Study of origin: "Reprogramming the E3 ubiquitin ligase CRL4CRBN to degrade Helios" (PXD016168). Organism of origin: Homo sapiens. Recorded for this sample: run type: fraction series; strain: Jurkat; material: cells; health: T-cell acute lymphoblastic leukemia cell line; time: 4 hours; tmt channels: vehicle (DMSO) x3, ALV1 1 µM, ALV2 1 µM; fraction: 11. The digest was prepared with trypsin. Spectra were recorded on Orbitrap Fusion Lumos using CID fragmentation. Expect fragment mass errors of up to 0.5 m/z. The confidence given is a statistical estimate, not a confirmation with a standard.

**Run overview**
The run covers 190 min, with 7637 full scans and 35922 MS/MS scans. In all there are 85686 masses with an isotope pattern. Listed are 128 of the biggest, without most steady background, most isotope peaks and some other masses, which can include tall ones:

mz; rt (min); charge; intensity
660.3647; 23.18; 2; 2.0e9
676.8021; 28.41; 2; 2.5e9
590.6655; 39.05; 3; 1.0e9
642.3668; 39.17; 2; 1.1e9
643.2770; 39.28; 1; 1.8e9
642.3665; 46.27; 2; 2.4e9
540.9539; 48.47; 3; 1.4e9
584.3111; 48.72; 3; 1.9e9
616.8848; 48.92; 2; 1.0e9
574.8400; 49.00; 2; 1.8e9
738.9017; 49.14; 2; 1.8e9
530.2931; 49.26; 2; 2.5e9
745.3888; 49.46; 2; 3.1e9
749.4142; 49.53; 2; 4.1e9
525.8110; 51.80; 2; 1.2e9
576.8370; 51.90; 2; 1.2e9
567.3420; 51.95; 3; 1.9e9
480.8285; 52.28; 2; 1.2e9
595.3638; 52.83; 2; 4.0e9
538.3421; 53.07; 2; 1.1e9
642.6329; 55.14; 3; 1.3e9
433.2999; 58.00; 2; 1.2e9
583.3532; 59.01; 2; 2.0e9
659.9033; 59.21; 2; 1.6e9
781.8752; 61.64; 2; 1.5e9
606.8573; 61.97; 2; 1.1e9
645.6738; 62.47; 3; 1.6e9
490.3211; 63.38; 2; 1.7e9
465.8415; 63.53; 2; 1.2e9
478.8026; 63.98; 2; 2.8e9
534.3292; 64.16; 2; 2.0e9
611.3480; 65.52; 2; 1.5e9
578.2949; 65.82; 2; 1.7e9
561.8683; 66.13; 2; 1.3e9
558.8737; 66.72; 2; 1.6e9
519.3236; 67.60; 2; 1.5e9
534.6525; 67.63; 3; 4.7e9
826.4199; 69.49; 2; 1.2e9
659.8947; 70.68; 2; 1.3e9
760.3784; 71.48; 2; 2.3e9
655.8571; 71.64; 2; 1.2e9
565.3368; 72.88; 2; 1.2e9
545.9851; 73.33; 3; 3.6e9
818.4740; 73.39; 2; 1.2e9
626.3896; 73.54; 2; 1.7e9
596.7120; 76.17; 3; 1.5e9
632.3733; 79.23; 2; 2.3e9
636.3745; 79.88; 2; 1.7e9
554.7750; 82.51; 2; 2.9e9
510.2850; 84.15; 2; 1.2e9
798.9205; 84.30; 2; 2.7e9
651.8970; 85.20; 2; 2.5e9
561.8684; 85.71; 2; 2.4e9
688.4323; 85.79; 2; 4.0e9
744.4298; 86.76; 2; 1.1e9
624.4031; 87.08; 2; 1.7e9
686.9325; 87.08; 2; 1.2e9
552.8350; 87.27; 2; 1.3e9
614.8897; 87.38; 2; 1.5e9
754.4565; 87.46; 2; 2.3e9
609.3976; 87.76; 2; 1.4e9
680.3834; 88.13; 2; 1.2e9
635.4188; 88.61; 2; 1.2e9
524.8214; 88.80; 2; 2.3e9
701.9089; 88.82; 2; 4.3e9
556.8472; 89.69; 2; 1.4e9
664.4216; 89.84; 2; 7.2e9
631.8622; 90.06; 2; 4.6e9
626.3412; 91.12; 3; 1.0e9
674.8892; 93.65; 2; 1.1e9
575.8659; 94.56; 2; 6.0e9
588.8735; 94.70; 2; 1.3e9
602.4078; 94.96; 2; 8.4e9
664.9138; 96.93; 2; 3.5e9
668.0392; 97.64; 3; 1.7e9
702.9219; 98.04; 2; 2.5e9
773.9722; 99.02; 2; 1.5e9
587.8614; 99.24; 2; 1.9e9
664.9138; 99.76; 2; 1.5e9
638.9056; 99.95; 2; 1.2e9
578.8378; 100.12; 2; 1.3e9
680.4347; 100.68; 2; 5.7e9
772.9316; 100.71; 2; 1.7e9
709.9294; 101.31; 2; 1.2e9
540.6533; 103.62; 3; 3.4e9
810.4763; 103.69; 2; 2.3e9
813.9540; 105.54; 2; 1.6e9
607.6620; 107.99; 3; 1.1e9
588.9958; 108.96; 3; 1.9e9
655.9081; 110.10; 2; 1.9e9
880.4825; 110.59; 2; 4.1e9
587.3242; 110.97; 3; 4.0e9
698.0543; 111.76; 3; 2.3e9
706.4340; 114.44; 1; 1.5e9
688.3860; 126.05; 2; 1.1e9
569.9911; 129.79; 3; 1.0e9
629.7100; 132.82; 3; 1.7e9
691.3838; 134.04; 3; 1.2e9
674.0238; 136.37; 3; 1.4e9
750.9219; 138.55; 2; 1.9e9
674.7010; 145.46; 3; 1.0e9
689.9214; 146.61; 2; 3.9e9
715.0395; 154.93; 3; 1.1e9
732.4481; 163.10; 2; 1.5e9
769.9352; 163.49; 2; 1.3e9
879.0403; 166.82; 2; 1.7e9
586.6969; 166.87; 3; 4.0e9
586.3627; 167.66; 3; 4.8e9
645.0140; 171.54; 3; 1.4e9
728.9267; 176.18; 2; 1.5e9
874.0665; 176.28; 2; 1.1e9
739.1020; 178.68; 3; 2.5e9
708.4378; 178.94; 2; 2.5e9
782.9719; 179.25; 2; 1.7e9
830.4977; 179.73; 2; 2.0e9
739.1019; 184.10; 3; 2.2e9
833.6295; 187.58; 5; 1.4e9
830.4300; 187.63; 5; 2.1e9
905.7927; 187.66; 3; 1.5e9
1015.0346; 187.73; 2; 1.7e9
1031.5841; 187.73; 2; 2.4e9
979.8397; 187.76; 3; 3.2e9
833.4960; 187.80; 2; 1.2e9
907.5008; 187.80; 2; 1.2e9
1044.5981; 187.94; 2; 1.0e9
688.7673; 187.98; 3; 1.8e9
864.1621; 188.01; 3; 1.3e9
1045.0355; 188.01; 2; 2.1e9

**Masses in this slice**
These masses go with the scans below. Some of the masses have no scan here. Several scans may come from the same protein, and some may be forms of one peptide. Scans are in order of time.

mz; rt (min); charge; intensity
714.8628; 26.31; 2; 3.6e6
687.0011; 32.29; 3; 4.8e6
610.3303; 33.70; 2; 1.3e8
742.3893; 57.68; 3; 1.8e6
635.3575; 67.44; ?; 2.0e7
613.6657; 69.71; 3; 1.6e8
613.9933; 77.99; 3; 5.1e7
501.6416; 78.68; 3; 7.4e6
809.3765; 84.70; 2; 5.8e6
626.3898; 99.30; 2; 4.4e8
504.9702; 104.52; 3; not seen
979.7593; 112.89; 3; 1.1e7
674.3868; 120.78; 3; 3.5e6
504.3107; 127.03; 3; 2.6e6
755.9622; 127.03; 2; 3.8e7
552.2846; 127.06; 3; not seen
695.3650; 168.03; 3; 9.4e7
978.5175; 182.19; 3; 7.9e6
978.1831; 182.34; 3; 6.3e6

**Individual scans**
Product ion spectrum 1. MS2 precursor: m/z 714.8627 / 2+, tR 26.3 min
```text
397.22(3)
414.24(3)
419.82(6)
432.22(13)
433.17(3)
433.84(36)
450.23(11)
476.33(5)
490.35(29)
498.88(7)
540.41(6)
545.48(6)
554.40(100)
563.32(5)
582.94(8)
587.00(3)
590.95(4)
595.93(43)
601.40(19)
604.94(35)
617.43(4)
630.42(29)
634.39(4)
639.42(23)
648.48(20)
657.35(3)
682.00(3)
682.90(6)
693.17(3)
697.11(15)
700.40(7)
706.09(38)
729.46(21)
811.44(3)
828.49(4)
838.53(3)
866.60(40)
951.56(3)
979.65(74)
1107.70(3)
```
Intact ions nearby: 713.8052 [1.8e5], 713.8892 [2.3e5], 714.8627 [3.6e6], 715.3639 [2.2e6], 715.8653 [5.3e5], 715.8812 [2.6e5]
Marked peaks: {"450.23": "y_4", "563.32": "y_5", "700.40": "y_6", "828.49": "y_7", "601.40": "b_3", "729.46": "b_4", "866.60": "b_5", "433.84": "b_5++", "979.65": "b_6", "490.35": "b_6++", "1107.70": "b_7", "554.40": "b_7++", "604.94": "b_8++", "648.48": "b_9++", "432.22": "y_4-H2O", "811.44": "y_7-NH3", "639.42": "b_9-H2O++", "838.53": "a_5", "951.56": "a_6", "706.09": "precursor-H2O++"}
Peptide call: [+229.1629]-ELEQHIQTSD [near certain]
From: Ubiquitin carboxyl-terminal hydrolase 47 (USP47, Q96K76)

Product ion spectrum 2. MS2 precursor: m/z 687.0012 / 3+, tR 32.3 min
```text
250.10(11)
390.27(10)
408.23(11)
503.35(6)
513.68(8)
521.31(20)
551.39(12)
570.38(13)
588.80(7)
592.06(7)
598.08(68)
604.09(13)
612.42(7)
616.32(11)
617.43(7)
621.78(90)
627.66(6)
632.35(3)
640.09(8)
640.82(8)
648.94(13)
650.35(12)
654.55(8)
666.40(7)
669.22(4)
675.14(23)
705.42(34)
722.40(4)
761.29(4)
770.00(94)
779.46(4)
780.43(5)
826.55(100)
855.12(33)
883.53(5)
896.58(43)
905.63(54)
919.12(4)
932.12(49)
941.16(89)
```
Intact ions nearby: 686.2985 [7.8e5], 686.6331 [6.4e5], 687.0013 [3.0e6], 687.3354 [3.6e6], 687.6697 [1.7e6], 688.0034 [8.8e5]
Marked peaks: {"250.10": "y_2", "408.23": "y_4", "521.31": "y_5", "650.35": "y_6", "592.06": "b_9++", "648.94": "b_10++", "705.42": "b_11++", "770.00": "b_12++", "826.55": "b_13++", "551.39": "b_13+++", "855.12": "b_14++", "570.38": "b_14+++", "905.63": "b_15++", "604.09": "b_15+++", "941.16": "b_16++", "390.27": "y_4-H2O", "503.35": "y_5-H2O", "632.35": "y_6-H2O", "932.12": "b_16-H2O++", "896.58": "b_15-H2O++ or a_6"}
Peptide call: [+229.1629]-TGVHHYSGNNIELGTAC[+57.0215] [near certain]
From: Large ribosomal subunit protein eL30 (RPL30, P62888)

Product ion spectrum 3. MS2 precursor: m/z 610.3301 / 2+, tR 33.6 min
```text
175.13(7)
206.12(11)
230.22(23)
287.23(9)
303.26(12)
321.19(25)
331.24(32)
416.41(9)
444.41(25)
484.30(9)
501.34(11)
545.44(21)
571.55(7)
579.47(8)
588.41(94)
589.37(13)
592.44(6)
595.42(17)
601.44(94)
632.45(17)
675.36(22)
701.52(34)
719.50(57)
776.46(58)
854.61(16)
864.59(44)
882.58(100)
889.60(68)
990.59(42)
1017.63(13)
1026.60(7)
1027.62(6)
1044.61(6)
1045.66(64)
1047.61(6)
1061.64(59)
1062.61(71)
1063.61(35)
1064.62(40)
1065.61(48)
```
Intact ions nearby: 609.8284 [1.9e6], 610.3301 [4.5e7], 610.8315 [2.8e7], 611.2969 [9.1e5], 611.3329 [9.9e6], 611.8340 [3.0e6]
Marked peaks: {"175.13": "y_1", "501.34": "y_3", "588.41": "y_4", "675.36": "y_5", "776.46": "y_6", "889.60": "y_7", "331.24": "b_1", "444.41": "b_2", "545.44": "b_3", "632.45": "b_4", "719.50": "b_5", "882.58": "b_6", "1045.66": "b_7", "321.19": "y_2-NH3", "484.30": "y_3-NH3", "701.52": "b_5-H2O", "864.59": "b_6-H2O", "303.26": "a_1", "416.41": "a_2", "854.61": "a_6", "1017.63": "a_7", "601.44": "precursor-H2O++", "589.37": "y_4 iso1"}
Peptide call: [+229.1629]-TITSSYYR [near certain]
From: Ras-related protein Rab-1A (RAB1A, P62820) (or a close relative)

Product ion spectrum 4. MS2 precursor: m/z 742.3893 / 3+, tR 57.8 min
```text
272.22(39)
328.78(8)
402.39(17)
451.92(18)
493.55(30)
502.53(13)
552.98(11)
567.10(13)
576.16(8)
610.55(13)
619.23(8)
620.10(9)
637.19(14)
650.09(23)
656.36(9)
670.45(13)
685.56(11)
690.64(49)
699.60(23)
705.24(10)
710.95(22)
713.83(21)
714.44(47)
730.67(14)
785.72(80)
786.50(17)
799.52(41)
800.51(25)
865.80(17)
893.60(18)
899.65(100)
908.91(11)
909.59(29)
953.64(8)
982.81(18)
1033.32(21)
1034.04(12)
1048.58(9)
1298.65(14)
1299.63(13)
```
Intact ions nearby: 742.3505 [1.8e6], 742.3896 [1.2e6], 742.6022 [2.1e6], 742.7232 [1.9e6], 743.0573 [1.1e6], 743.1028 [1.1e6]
Marked peaks: {"552.98": "y_10++", "637.19": "y_12++", "713.83": "y_14++", "670.45": "b_4", "799.52": "b_5", "953.64": "b_7", "656.36": "y_13-H2O++", "800.51": "b_5 iso1"}
Peptide call: [+229.1629]-AQLQEPGPASGTESAHFLR [very likely]
From: Enkurin domain-containing protein 1 (ENKD1, Q9H0I2)

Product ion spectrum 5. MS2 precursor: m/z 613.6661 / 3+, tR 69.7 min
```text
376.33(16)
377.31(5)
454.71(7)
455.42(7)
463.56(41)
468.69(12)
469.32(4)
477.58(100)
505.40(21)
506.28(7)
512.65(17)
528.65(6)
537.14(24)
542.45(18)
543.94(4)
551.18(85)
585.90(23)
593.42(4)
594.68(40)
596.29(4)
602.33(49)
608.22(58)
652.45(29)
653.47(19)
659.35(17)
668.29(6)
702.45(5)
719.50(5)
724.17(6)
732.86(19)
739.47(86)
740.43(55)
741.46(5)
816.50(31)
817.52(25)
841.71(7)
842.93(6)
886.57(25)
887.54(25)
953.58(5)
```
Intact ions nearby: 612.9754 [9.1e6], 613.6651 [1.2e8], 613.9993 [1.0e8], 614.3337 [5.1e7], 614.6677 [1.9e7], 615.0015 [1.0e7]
Marked peaks: {"376.33": "y_1", "505.40": "y_2", "652.45": "y_3", "739.47": "y_4", "886.57": "y_5", "512.65": "y_6++", "702.45": "b_5", "816.50": "b_6", "953.58": "b_7", "477.58": "b_7++", "551.18": "b_8++", "594.68": "b_9++", "732.86": "b_11++", "377.31": "y_1 iso1", "506.28": "y_2 iso1"}
Peptide call: [+229.1629]-NGSLTNHFSFEK[+229.1629] [near certain]
From: Trifunctional purine biosynthetic protein adenosine-3 (GART, P22102)

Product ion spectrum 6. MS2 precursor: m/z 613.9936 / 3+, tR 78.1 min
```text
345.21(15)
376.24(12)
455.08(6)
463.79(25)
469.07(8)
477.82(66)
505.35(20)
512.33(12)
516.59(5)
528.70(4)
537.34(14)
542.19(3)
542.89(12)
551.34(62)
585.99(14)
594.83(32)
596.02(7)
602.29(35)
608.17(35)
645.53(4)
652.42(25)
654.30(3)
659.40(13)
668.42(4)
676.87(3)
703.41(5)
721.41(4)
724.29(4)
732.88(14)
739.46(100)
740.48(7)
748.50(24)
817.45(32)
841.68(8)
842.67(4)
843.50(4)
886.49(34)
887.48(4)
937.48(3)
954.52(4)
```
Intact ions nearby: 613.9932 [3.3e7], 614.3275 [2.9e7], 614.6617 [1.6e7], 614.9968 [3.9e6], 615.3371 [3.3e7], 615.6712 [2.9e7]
Against scan 5, the neutral mass is about 0.98 Da heavier. Recurring here: that scan's b_9++, b_11++, y_1, y_2, y_3, y_4, y_5 and y_6++.
Marked peaks: {"376.24": "y_1", "505.35": "y_2", "652.42": "y_3", "739.46": "y_4", "886.49": "y_5", "512.33": "y_6++", "748.50": "y_11++", "345.21": "b_1", "602.29": "b_4", "703.41": "b_5", "817.45": "b_6", "954.52": "b_7", "477.82": "b_7++", "551.34": "b_8++", "594.83": "b_9++", "668.42": "b_10++", "732.88": "b_11++", "721.41": "y_4-H2O", "937.48": "b_7-NH3", "585.99": "b_9-H2O++", "659.40": "b_10-H2O++", "608.17": "precursor-H2O+++", "740.48": "y_4 iso1", "887.48": "y_5 iso1"}
Peptide call: [+229.1629]-N[+0.9840]GSLTNHFSFEK[+229.1629] [near certain]
From: Trifunctional purine biosynthetic protein adenosine-3 (GART, P22102)

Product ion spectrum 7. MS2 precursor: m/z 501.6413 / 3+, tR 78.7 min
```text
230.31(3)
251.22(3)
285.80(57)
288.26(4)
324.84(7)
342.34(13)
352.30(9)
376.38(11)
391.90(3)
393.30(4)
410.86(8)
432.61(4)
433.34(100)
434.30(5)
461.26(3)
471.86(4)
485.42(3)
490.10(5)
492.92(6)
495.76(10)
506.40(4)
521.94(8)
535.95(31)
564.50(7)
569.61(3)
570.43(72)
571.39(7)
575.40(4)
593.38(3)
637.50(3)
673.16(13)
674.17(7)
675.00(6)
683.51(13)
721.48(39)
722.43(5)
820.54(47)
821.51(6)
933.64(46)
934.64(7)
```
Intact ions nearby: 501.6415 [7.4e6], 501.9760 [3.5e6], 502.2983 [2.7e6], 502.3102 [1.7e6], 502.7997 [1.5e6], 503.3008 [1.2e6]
Marked peaks: {"376.38": "y_1", "433.34": "y_2", "570.43": "y_3", "285.80": "y_3++", "683.51": "y_4", "342.34": "y_4++", "391.90": "y_5++", "393.30": "b_1", "506.40": "b_2", "593.38": "b_3", "721.48": "b_4", "820.54": "b_5", "410.86": "b_5++", "933.64": "b_6", "535.95": "b_7++", "564.50": "b_8++", "575.40": "b_3-H2O", "352.30": "b_4-H2O++", "495.76": "precursor-H2O+++", "434.30": "y_2 iso1", "571.39": "y_3 iso1", "722.43": "b_4 iso1", "821.51": "b_5 iso1", "934.64": "b_6 iso1"}
Peptide call: [+229.1629]-YLSQVLHGK[+229.1629] [near certain]
From: HSPB1-associated protein 1 (HSPBAP1, Q96EW2)

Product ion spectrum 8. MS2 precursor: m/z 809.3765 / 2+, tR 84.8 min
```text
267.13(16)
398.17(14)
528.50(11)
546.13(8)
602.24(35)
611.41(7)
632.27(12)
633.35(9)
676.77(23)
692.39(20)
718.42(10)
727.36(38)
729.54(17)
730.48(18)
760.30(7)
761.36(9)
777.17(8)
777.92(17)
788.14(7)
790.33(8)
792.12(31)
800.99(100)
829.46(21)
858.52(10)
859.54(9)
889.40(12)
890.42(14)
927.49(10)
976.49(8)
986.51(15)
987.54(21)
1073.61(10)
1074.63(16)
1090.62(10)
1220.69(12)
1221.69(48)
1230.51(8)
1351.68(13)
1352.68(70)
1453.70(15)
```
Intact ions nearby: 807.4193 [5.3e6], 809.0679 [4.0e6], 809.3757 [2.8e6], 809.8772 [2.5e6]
Marked peaks: {"267.13": "y_2", "398.17": "y_3", "632.27": "y_5", "760.30": "y_6", "889.40": "y_7", "729.54": "b_5", "858.52": "b_6", "986.51": "b_7", "1073.61": "b_8", "1220.69": "b_9", "1351.68": "b_10"}
Peptide call: [+229.1629]-NATNVEQSFMTM[+15.9949] [near certain]
From: Ras-related protein Rab-1A (RAB1A, P62820)

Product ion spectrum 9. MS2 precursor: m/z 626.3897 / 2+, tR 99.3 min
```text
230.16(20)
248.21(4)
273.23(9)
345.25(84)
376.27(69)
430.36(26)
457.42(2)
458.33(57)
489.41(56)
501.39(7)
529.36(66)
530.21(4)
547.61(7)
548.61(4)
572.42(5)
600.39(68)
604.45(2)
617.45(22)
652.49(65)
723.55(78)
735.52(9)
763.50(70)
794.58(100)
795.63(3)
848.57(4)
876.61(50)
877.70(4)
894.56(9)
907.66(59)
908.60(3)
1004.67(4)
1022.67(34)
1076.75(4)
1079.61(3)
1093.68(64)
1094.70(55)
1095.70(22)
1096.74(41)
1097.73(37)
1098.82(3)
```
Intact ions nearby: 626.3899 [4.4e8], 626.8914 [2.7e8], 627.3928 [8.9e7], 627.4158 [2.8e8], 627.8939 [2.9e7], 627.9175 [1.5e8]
Marked peaks: {"376.27": "y_1", "489.41": "y_2", "652.49": "y_3", "723.55": "y_4", "794.58": "y_5", "907.66": "y_6", "345.25": "b_1", "458.33": "b_2", "529.36": "b_3", "600.39": "b_4", "763.50": "b_5", "876.61": "b_6", "430.36": "a_2", "501.39": "a_3", "572.42": "a_4", "735.52": "a_5", "848.57": "a_6", "617.45": "precursor-H2O++", "530.21": "b_3 iso1", "795.63": "y_5 iso1", "877.70": "b_6 iso1", "908.60": "y_6 iso1"}
Peptide call: [+229.1629]-DIAAYIK[+229.1629] [near certain]
From: Dynein light chain 2, cytoplasmic (DYNLL2, Q96FJ2)

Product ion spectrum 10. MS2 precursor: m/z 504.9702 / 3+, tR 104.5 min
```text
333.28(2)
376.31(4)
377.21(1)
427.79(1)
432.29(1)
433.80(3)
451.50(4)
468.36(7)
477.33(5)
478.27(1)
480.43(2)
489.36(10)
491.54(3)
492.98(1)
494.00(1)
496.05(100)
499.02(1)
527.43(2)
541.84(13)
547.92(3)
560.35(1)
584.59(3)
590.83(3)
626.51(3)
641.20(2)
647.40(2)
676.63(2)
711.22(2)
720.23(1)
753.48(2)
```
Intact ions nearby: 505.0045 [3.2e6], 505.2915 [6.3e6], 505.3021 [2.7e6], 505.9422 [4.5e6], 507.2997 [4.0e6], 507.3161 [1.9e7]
Marked peaks: {"489.36": "y_5", "560.35": "y_6", "647.40": "y_7", "753.48": "b_5", "433.80": "b_6++", "477.33": "b_7++", "590.83": "b_10++", "626.51": "b_11++", "468.36": "b_7-H2O++"}
Peptide call: [+229.1629]-VVVPELSAGVASR [near certain]
From: PH-interacting protein (PHIP, Q8WWQ0)

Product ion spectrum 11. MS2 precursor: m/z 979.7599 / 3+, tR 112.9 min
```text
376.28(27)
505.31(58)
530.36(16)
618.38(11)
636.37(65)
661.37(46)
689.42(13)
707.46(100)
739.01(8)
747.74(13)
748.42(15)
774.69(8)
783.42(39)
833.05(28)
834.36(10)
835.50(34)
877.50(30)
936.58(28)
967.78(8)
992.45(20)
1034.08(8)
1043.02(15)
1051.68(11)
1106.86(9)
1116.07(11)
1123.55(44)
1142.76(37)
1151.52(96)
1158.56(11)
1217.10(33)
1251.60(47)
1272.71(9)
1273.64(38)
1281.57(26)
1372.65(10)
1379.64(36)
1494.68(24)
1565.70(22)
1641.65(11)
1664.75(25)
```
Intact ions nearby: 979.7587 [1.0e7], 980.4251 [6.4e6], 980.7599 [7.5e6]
Marked peaks: {"376.28": "y_1", "505.31": "y_2", "636.37": "y_3", "707.46": "y_4", "835.50": "y_5", "936.58": "y_6", "1158.56": "y_8", "1273.64": "y_9", "1372.65": "y_10", "530.36": "b_3", "661.37": "b_4", "748.42": "b_5", "877.50": "b_6", "992.45": "b_7", "1123.55": "b_8", "1251.60": "b_9", "1379.64": "b_10", "1494.68": "b_11", "747.74": "b_11++", "1565.70": "b_12", "783.42": "b_12++", "1664.75": "b_13", "833.05": "b_13++", "1116.07": "b_18++", "1151.52": "b_19++", "1217.10": "b_20++", "1281.57": "b_21++", "618.38": "y_3-H2O", "689.42": "y_4-H2O", "739.01": "b_11-H2O++", "1043.02": "b_17-H2O++", "1142.76": "b_19-H2O++", "1272.71": "b_21-H2O++"}
Peptide call: [+229.1629]-NADMSEDMQQDAVDC[+47.9847]ATQAMEK[+229.1629] [very likely]
From: Dynein light chain 2, cytoplasmic (DYNLL2, Q96FJ2)

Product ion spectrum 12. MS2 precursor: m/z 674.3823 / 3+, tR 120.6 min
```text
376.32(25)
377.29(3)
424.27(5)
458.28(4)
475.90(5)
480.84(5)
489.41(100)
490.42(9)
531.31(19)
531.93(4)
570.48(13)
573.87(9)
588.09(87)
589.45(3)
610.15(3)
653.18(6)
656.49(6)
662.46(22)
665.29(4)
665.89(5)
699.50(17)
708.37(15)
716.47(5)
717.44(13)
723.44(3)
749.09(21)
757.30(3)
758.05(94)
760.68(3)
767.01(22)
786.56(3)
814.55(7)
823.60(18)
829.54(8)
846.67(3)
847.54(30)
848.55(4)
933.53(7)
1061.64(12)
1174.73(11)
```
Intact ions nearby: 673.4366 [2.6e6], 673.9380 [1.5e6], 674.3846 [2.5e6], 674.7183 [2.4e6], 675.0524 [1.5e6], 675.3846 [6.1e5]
Marked peaks: {"376.32": "y_1", "489.41": "y_2", "847.54": "y_6", "424.27": "y_6++", "480.84": "y_7++", "699.50": "b_4", "786.56": "b_5", "933.53": "b_6", "1061.64": "b_7", "531.31": "b_7++", "1174.73": "b_8", "588.09": "b_8++", "767.01": "b_12++", "823.60": "b_13++", "829.54": "y_6-H2O", "708.37": "b_11-H2O++", "758.05": "b_12-H2O++", "814.55": "b_13-H2O++", "570.48": "b_3 or y_3-H2O", "717.44": "b_11++ or y_11-H2O++", "377.29": "y_1 iso1", "490.42": "y_2 iso1", "848.55": "y_6 iso1"}
Peptide call: [+229.1629]-NLIESM[+15.9949]QIN[+0.9840]GSVLK[+229.1629] [likely]
From: Trifunctional purine biosynthetic protein adenosine-3 (GART, P22102), if the peptide is right

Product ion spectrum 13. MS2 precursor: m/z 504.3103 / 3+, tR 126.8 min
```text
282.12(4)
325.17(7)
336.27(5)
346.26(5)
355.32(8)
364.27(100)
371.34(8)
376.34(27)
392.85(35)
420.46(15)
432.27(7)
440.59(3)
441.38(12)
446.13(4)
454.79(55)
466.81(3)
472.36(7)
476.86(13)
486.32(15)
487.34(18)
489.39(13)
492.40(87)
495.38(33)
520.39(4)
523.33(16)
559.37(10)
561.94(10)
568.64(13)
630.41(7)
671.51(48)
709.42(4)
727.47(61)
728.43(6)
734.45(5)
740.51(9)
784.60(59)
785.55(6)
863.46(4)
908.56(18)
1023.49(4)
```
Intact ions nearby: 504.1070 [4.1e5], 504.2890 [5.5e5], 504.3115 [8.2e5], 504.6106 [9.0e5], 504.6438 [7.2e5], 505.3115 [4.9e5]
Marked peaks: {"371.34": "y_3", "472.36": "y_4", "559.37": "y_5", "630.41": "y_6", "727.47": "y_7", "364.27": "y_7++", "671.51": "b_4", "784.60": "b_5", "392.85": "b_5++", "441.38": "b_6++", "476.86": "b_7++", "520.39": "b_8++", "709.42": "y_7-H2O", "355.32": "y_7-H2O++", "432.27": "b_6-H2O++", "561.94": "b_9-H2O++", "728.43": "y_7 iso1", "785.55": "b_5 iso1"}
Peptide call: [+229.1629]-ITLNLPASTPVR [near certain]
From: Ubiquitin carboxyl-terminal hydrolase 47 (USP47, Q96K76)

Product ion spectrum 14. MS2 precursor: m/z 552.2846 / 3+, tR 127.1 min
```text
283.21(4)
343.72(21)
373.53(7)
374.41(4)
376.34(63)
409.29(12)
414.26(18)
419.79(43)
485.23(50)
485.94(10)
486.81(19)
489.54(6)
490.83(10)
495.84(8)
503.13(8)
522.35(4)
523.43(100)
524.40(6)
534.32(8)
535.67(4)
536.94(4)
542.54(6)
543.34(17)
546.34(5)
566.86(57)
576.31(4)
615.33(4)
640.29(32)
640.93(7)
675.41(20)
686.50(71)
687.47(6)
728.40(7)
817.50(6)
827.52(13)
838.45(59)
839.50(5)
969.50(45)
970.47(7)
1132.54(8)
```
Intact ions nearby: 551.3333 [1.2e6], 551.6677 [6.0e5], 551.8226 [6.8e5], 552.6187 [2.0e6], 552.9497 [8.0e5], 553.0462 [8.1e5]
Marked peaks: {"376.34": "y_1", "523.43": "y_2", "686.50": "y_3", "343.72": "y_3++", "817.50": "y_4", "409.29": "y_4++", "490.83": "y_5++", "675.41": "b_4", "838.45": "b_5", "419.79": "b_5++", "969.50": "b_6", "485.23": "b_6++", "1132.54": "b_7", "566.86": "b_7++", "640.29": "b_8++", "524.40": "y_2 iso1", "687.47": "y_3 iso1", "839.50": "b_5 iso1", "970.47": "b_6 iso1"}
Peptide call: [+229.1629]-GEMQYMYFK[+229.1629] [near certain]
From: Ubiquitin carboxyl-terminal hydrolase 47 (USP47, Q96K76)

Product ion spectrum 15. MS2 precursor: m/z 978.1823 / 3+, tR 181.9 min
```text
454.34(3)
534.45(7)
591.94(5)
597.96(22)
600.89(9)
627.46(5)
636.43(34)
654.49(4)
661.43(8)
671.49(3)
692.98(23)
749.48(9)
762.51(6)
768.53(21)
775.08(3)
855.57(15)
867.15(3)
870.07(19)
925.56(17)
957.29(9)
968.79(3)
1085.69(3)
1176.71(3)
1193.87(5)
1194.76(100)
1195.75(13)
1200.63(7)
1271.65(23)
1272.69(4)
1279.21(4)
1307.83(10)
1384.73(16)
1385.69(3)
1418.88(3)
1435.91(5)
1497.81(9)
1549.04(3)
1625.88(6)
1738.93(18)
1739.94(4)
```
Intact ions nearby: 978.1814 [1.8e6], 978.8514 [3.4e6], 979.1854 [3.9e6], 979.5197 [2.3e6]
Marked peaks: {"534.45": "y_3", "671.49": "y_4", "768.53": "y_5", "855.57": "y_6", "968.79": "y_7", "1194.76": "y_9", "597.96": "y_9++", "1307.83": "y_10", "1435.91": "y_11", "1549.04": "y_12", "775.08": "y_12++", "867.15": "y_14++", "661.43": "b_4", "762.51": "b_5", "925.56": "b_6", "1085.69": "b_7", "1200.63": "b_8", "600.89": "b_8++", "1271.65": "b_9", "636.43": "b_9++", "1384.73": "b_10", "692.98": "b_10++", "1497.81": "b_11", "749.48": "b_11++", "1625.88": "b_12", "1738.93": "b_13", "870.07": "b_13++", "1279.21": "b_21++", "1176.71": "y_9-H2O", "1418.88": "y_11-NH3", "1195.75": "y_9 iso1", "1272.69": "b_9 iso1", "1385.69": "b_10 iso1", "1739.94": "b_13 iso1"}
Peptide call: [+229.1629]-ATMQTYC[+57.0215]DAILQIPELSPHSAK[+229.1629] [near certain]
From: Conserved oligomeric Golgi complex subunit 7 (COG7, P83436)

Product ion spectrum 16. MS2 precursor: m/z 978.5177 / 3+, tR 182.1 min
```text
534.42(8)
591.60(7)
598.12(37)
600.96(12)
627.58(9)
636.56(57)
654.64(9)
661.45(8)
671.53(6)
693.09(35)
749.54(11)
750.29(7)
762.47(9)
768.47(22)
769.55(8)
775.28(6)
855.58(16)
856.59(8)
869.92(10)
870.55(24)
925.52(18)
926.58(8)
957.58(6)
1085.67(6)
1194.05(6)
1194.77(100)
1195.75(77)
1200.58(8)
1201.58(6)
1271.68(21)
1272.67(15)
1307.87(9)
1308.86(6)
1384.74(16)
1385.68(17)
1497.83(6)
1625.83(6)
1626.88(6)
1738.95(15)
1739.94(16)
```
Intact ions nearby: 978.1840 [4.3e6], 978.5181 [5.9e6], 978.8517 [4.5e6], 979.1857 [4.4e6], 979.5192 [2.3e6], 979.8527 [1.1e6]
Marked peaks: {"534.42": "y_3", "671.53": "y_4", "768.47": "y_5", "855.58": "y_6", "1194.77": "y_9", "598.12": "y_9++", "1307.87": "y_10", "654.64": "y_10++", "775.28": "y_12++", "661.45": "b_4", "762.47": "b_5", "925.52": "b_6", "1085.67": "b_7", "1200.58": "b_8", "600.96": "b_8++", "1271.68": "b_9", "636.56": "b_9++", "1384.74": "b_10", "693.09": "b_10++", "1497.83": "b_11", "749.54": "b_11++", "1625.83": "b_12", "1738.95": "b_13", "869.92": "b_13++", "769.55": "y_5 iso1", "856.59": "y_6 iso1", "926.58": "b_6 iso1", "1195.75": "y_9 iso1", "1201.58": "b_8 iso1", "1272.67": "b_9 iso1", "1308.86": "y_10 iso1", "1385.68": "b_10 iso1", "1626.88": "b_12 iso1", "1739.94": "b_13 iso1"}
Peptide call: [+229.1629]-ATMQTYC[+57.0215]DAILQIPELSPHSAK[+229.1629] as its M+1 isotope [near certain]
From: Conserved oligomeric Golgi complex subunit 7 (COG7, P83436)

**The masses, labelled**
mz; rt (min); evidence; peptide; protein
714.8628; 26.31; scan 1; [+229.1629]-ELEQHIQTSD; USP47
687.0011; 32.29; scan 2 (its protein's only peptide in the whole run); [+229.1629]-TGVHHYSGNNIELGTAC[+57.0215]; RPL30 (rests on one peptide)
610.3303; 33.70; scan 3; [+229.1629]-TITSSYYR; RAB1A (or a close relative)
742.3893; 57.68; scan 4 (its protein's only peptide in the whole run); [+229.1629]-AQLQEPGPASGTESAHFLR; ENKD1 (rests on one peptide)
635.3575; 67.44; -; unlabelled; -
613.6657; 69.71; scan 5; [+229.1629]-NGSLTNHFSFEK[+229.1629]; GART
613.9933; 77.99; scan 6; [+229.1629]-N[+0.9840]GSLTNHFSFEK[+229.1629]; GART
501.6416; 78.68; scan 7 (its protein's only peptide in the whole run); [+229.1629]-YLSQVLHGK[+229.1629]; HSPBAP1 (rests on one peptide)
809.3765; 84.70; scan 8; [+229.1629]-NATNVEQSFMTM[+15.9949]; RAB1A
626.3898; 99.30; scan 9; [+229.1629]-DIAAYIK[+229.1629]; DYNLL2
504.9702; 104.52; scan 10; [+229.1629]-VVVPELSAGVASR; PHIP
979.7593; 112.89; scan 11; [+229.1629]-NADMSEDMQQDAVDC[+47.9847]ATQAMEK[+229.1629]; DYNLL2
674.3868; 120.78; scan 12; [+229.1629]-NLIESM[+15.9949]QIN[+0.9840]GSVLK[+229.1629] (uncertain); GART, if the peptide is right
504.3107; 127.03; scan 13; [+229.1629]-ITLNLPASTPVR; USP47
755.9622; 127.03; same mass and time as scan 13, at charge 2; [+229.1629]-ITLNLPASTPVR; USP47
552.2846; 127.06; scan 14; [+229.1629]-GEMQYMYFK[+229.1629]; USP47
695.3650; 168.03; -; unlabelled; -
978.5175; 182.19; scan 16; [+229.1629]-ATMQTYC[+57.0215]DAILQIPELSPHSAK[+229.1629] as its M+1 isotope; COG7
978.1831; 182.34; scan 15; [+229.1629]-ATMQTYC[+57.0215]DAILQIPELSPHSAK[+229.1629]; COG7

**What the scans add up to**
- Scans 1, 13 and 14: 3 peptides of Ubiquitin carboxyl-terminal hydrolase 47 (USP47, Q96K76). These scans cover residues 60-71, 925-934 and 1027-1035 of its 1375 residues.
- Scans 3 and 8: 2 peptides of Ras-related protein Rab-1A (RAB1A, P62820). These scans cover residues 75-82 and 157-168 of its 205 residues. 1 of the peptides could also come from a close relative.
- Scans 9 and 11: 2 peptides of Dynein light chain 2, cytoplasmic (DYNLL2, Q96FJ2). These scans cover residues 10-31 and 37-43 of its 89 residues.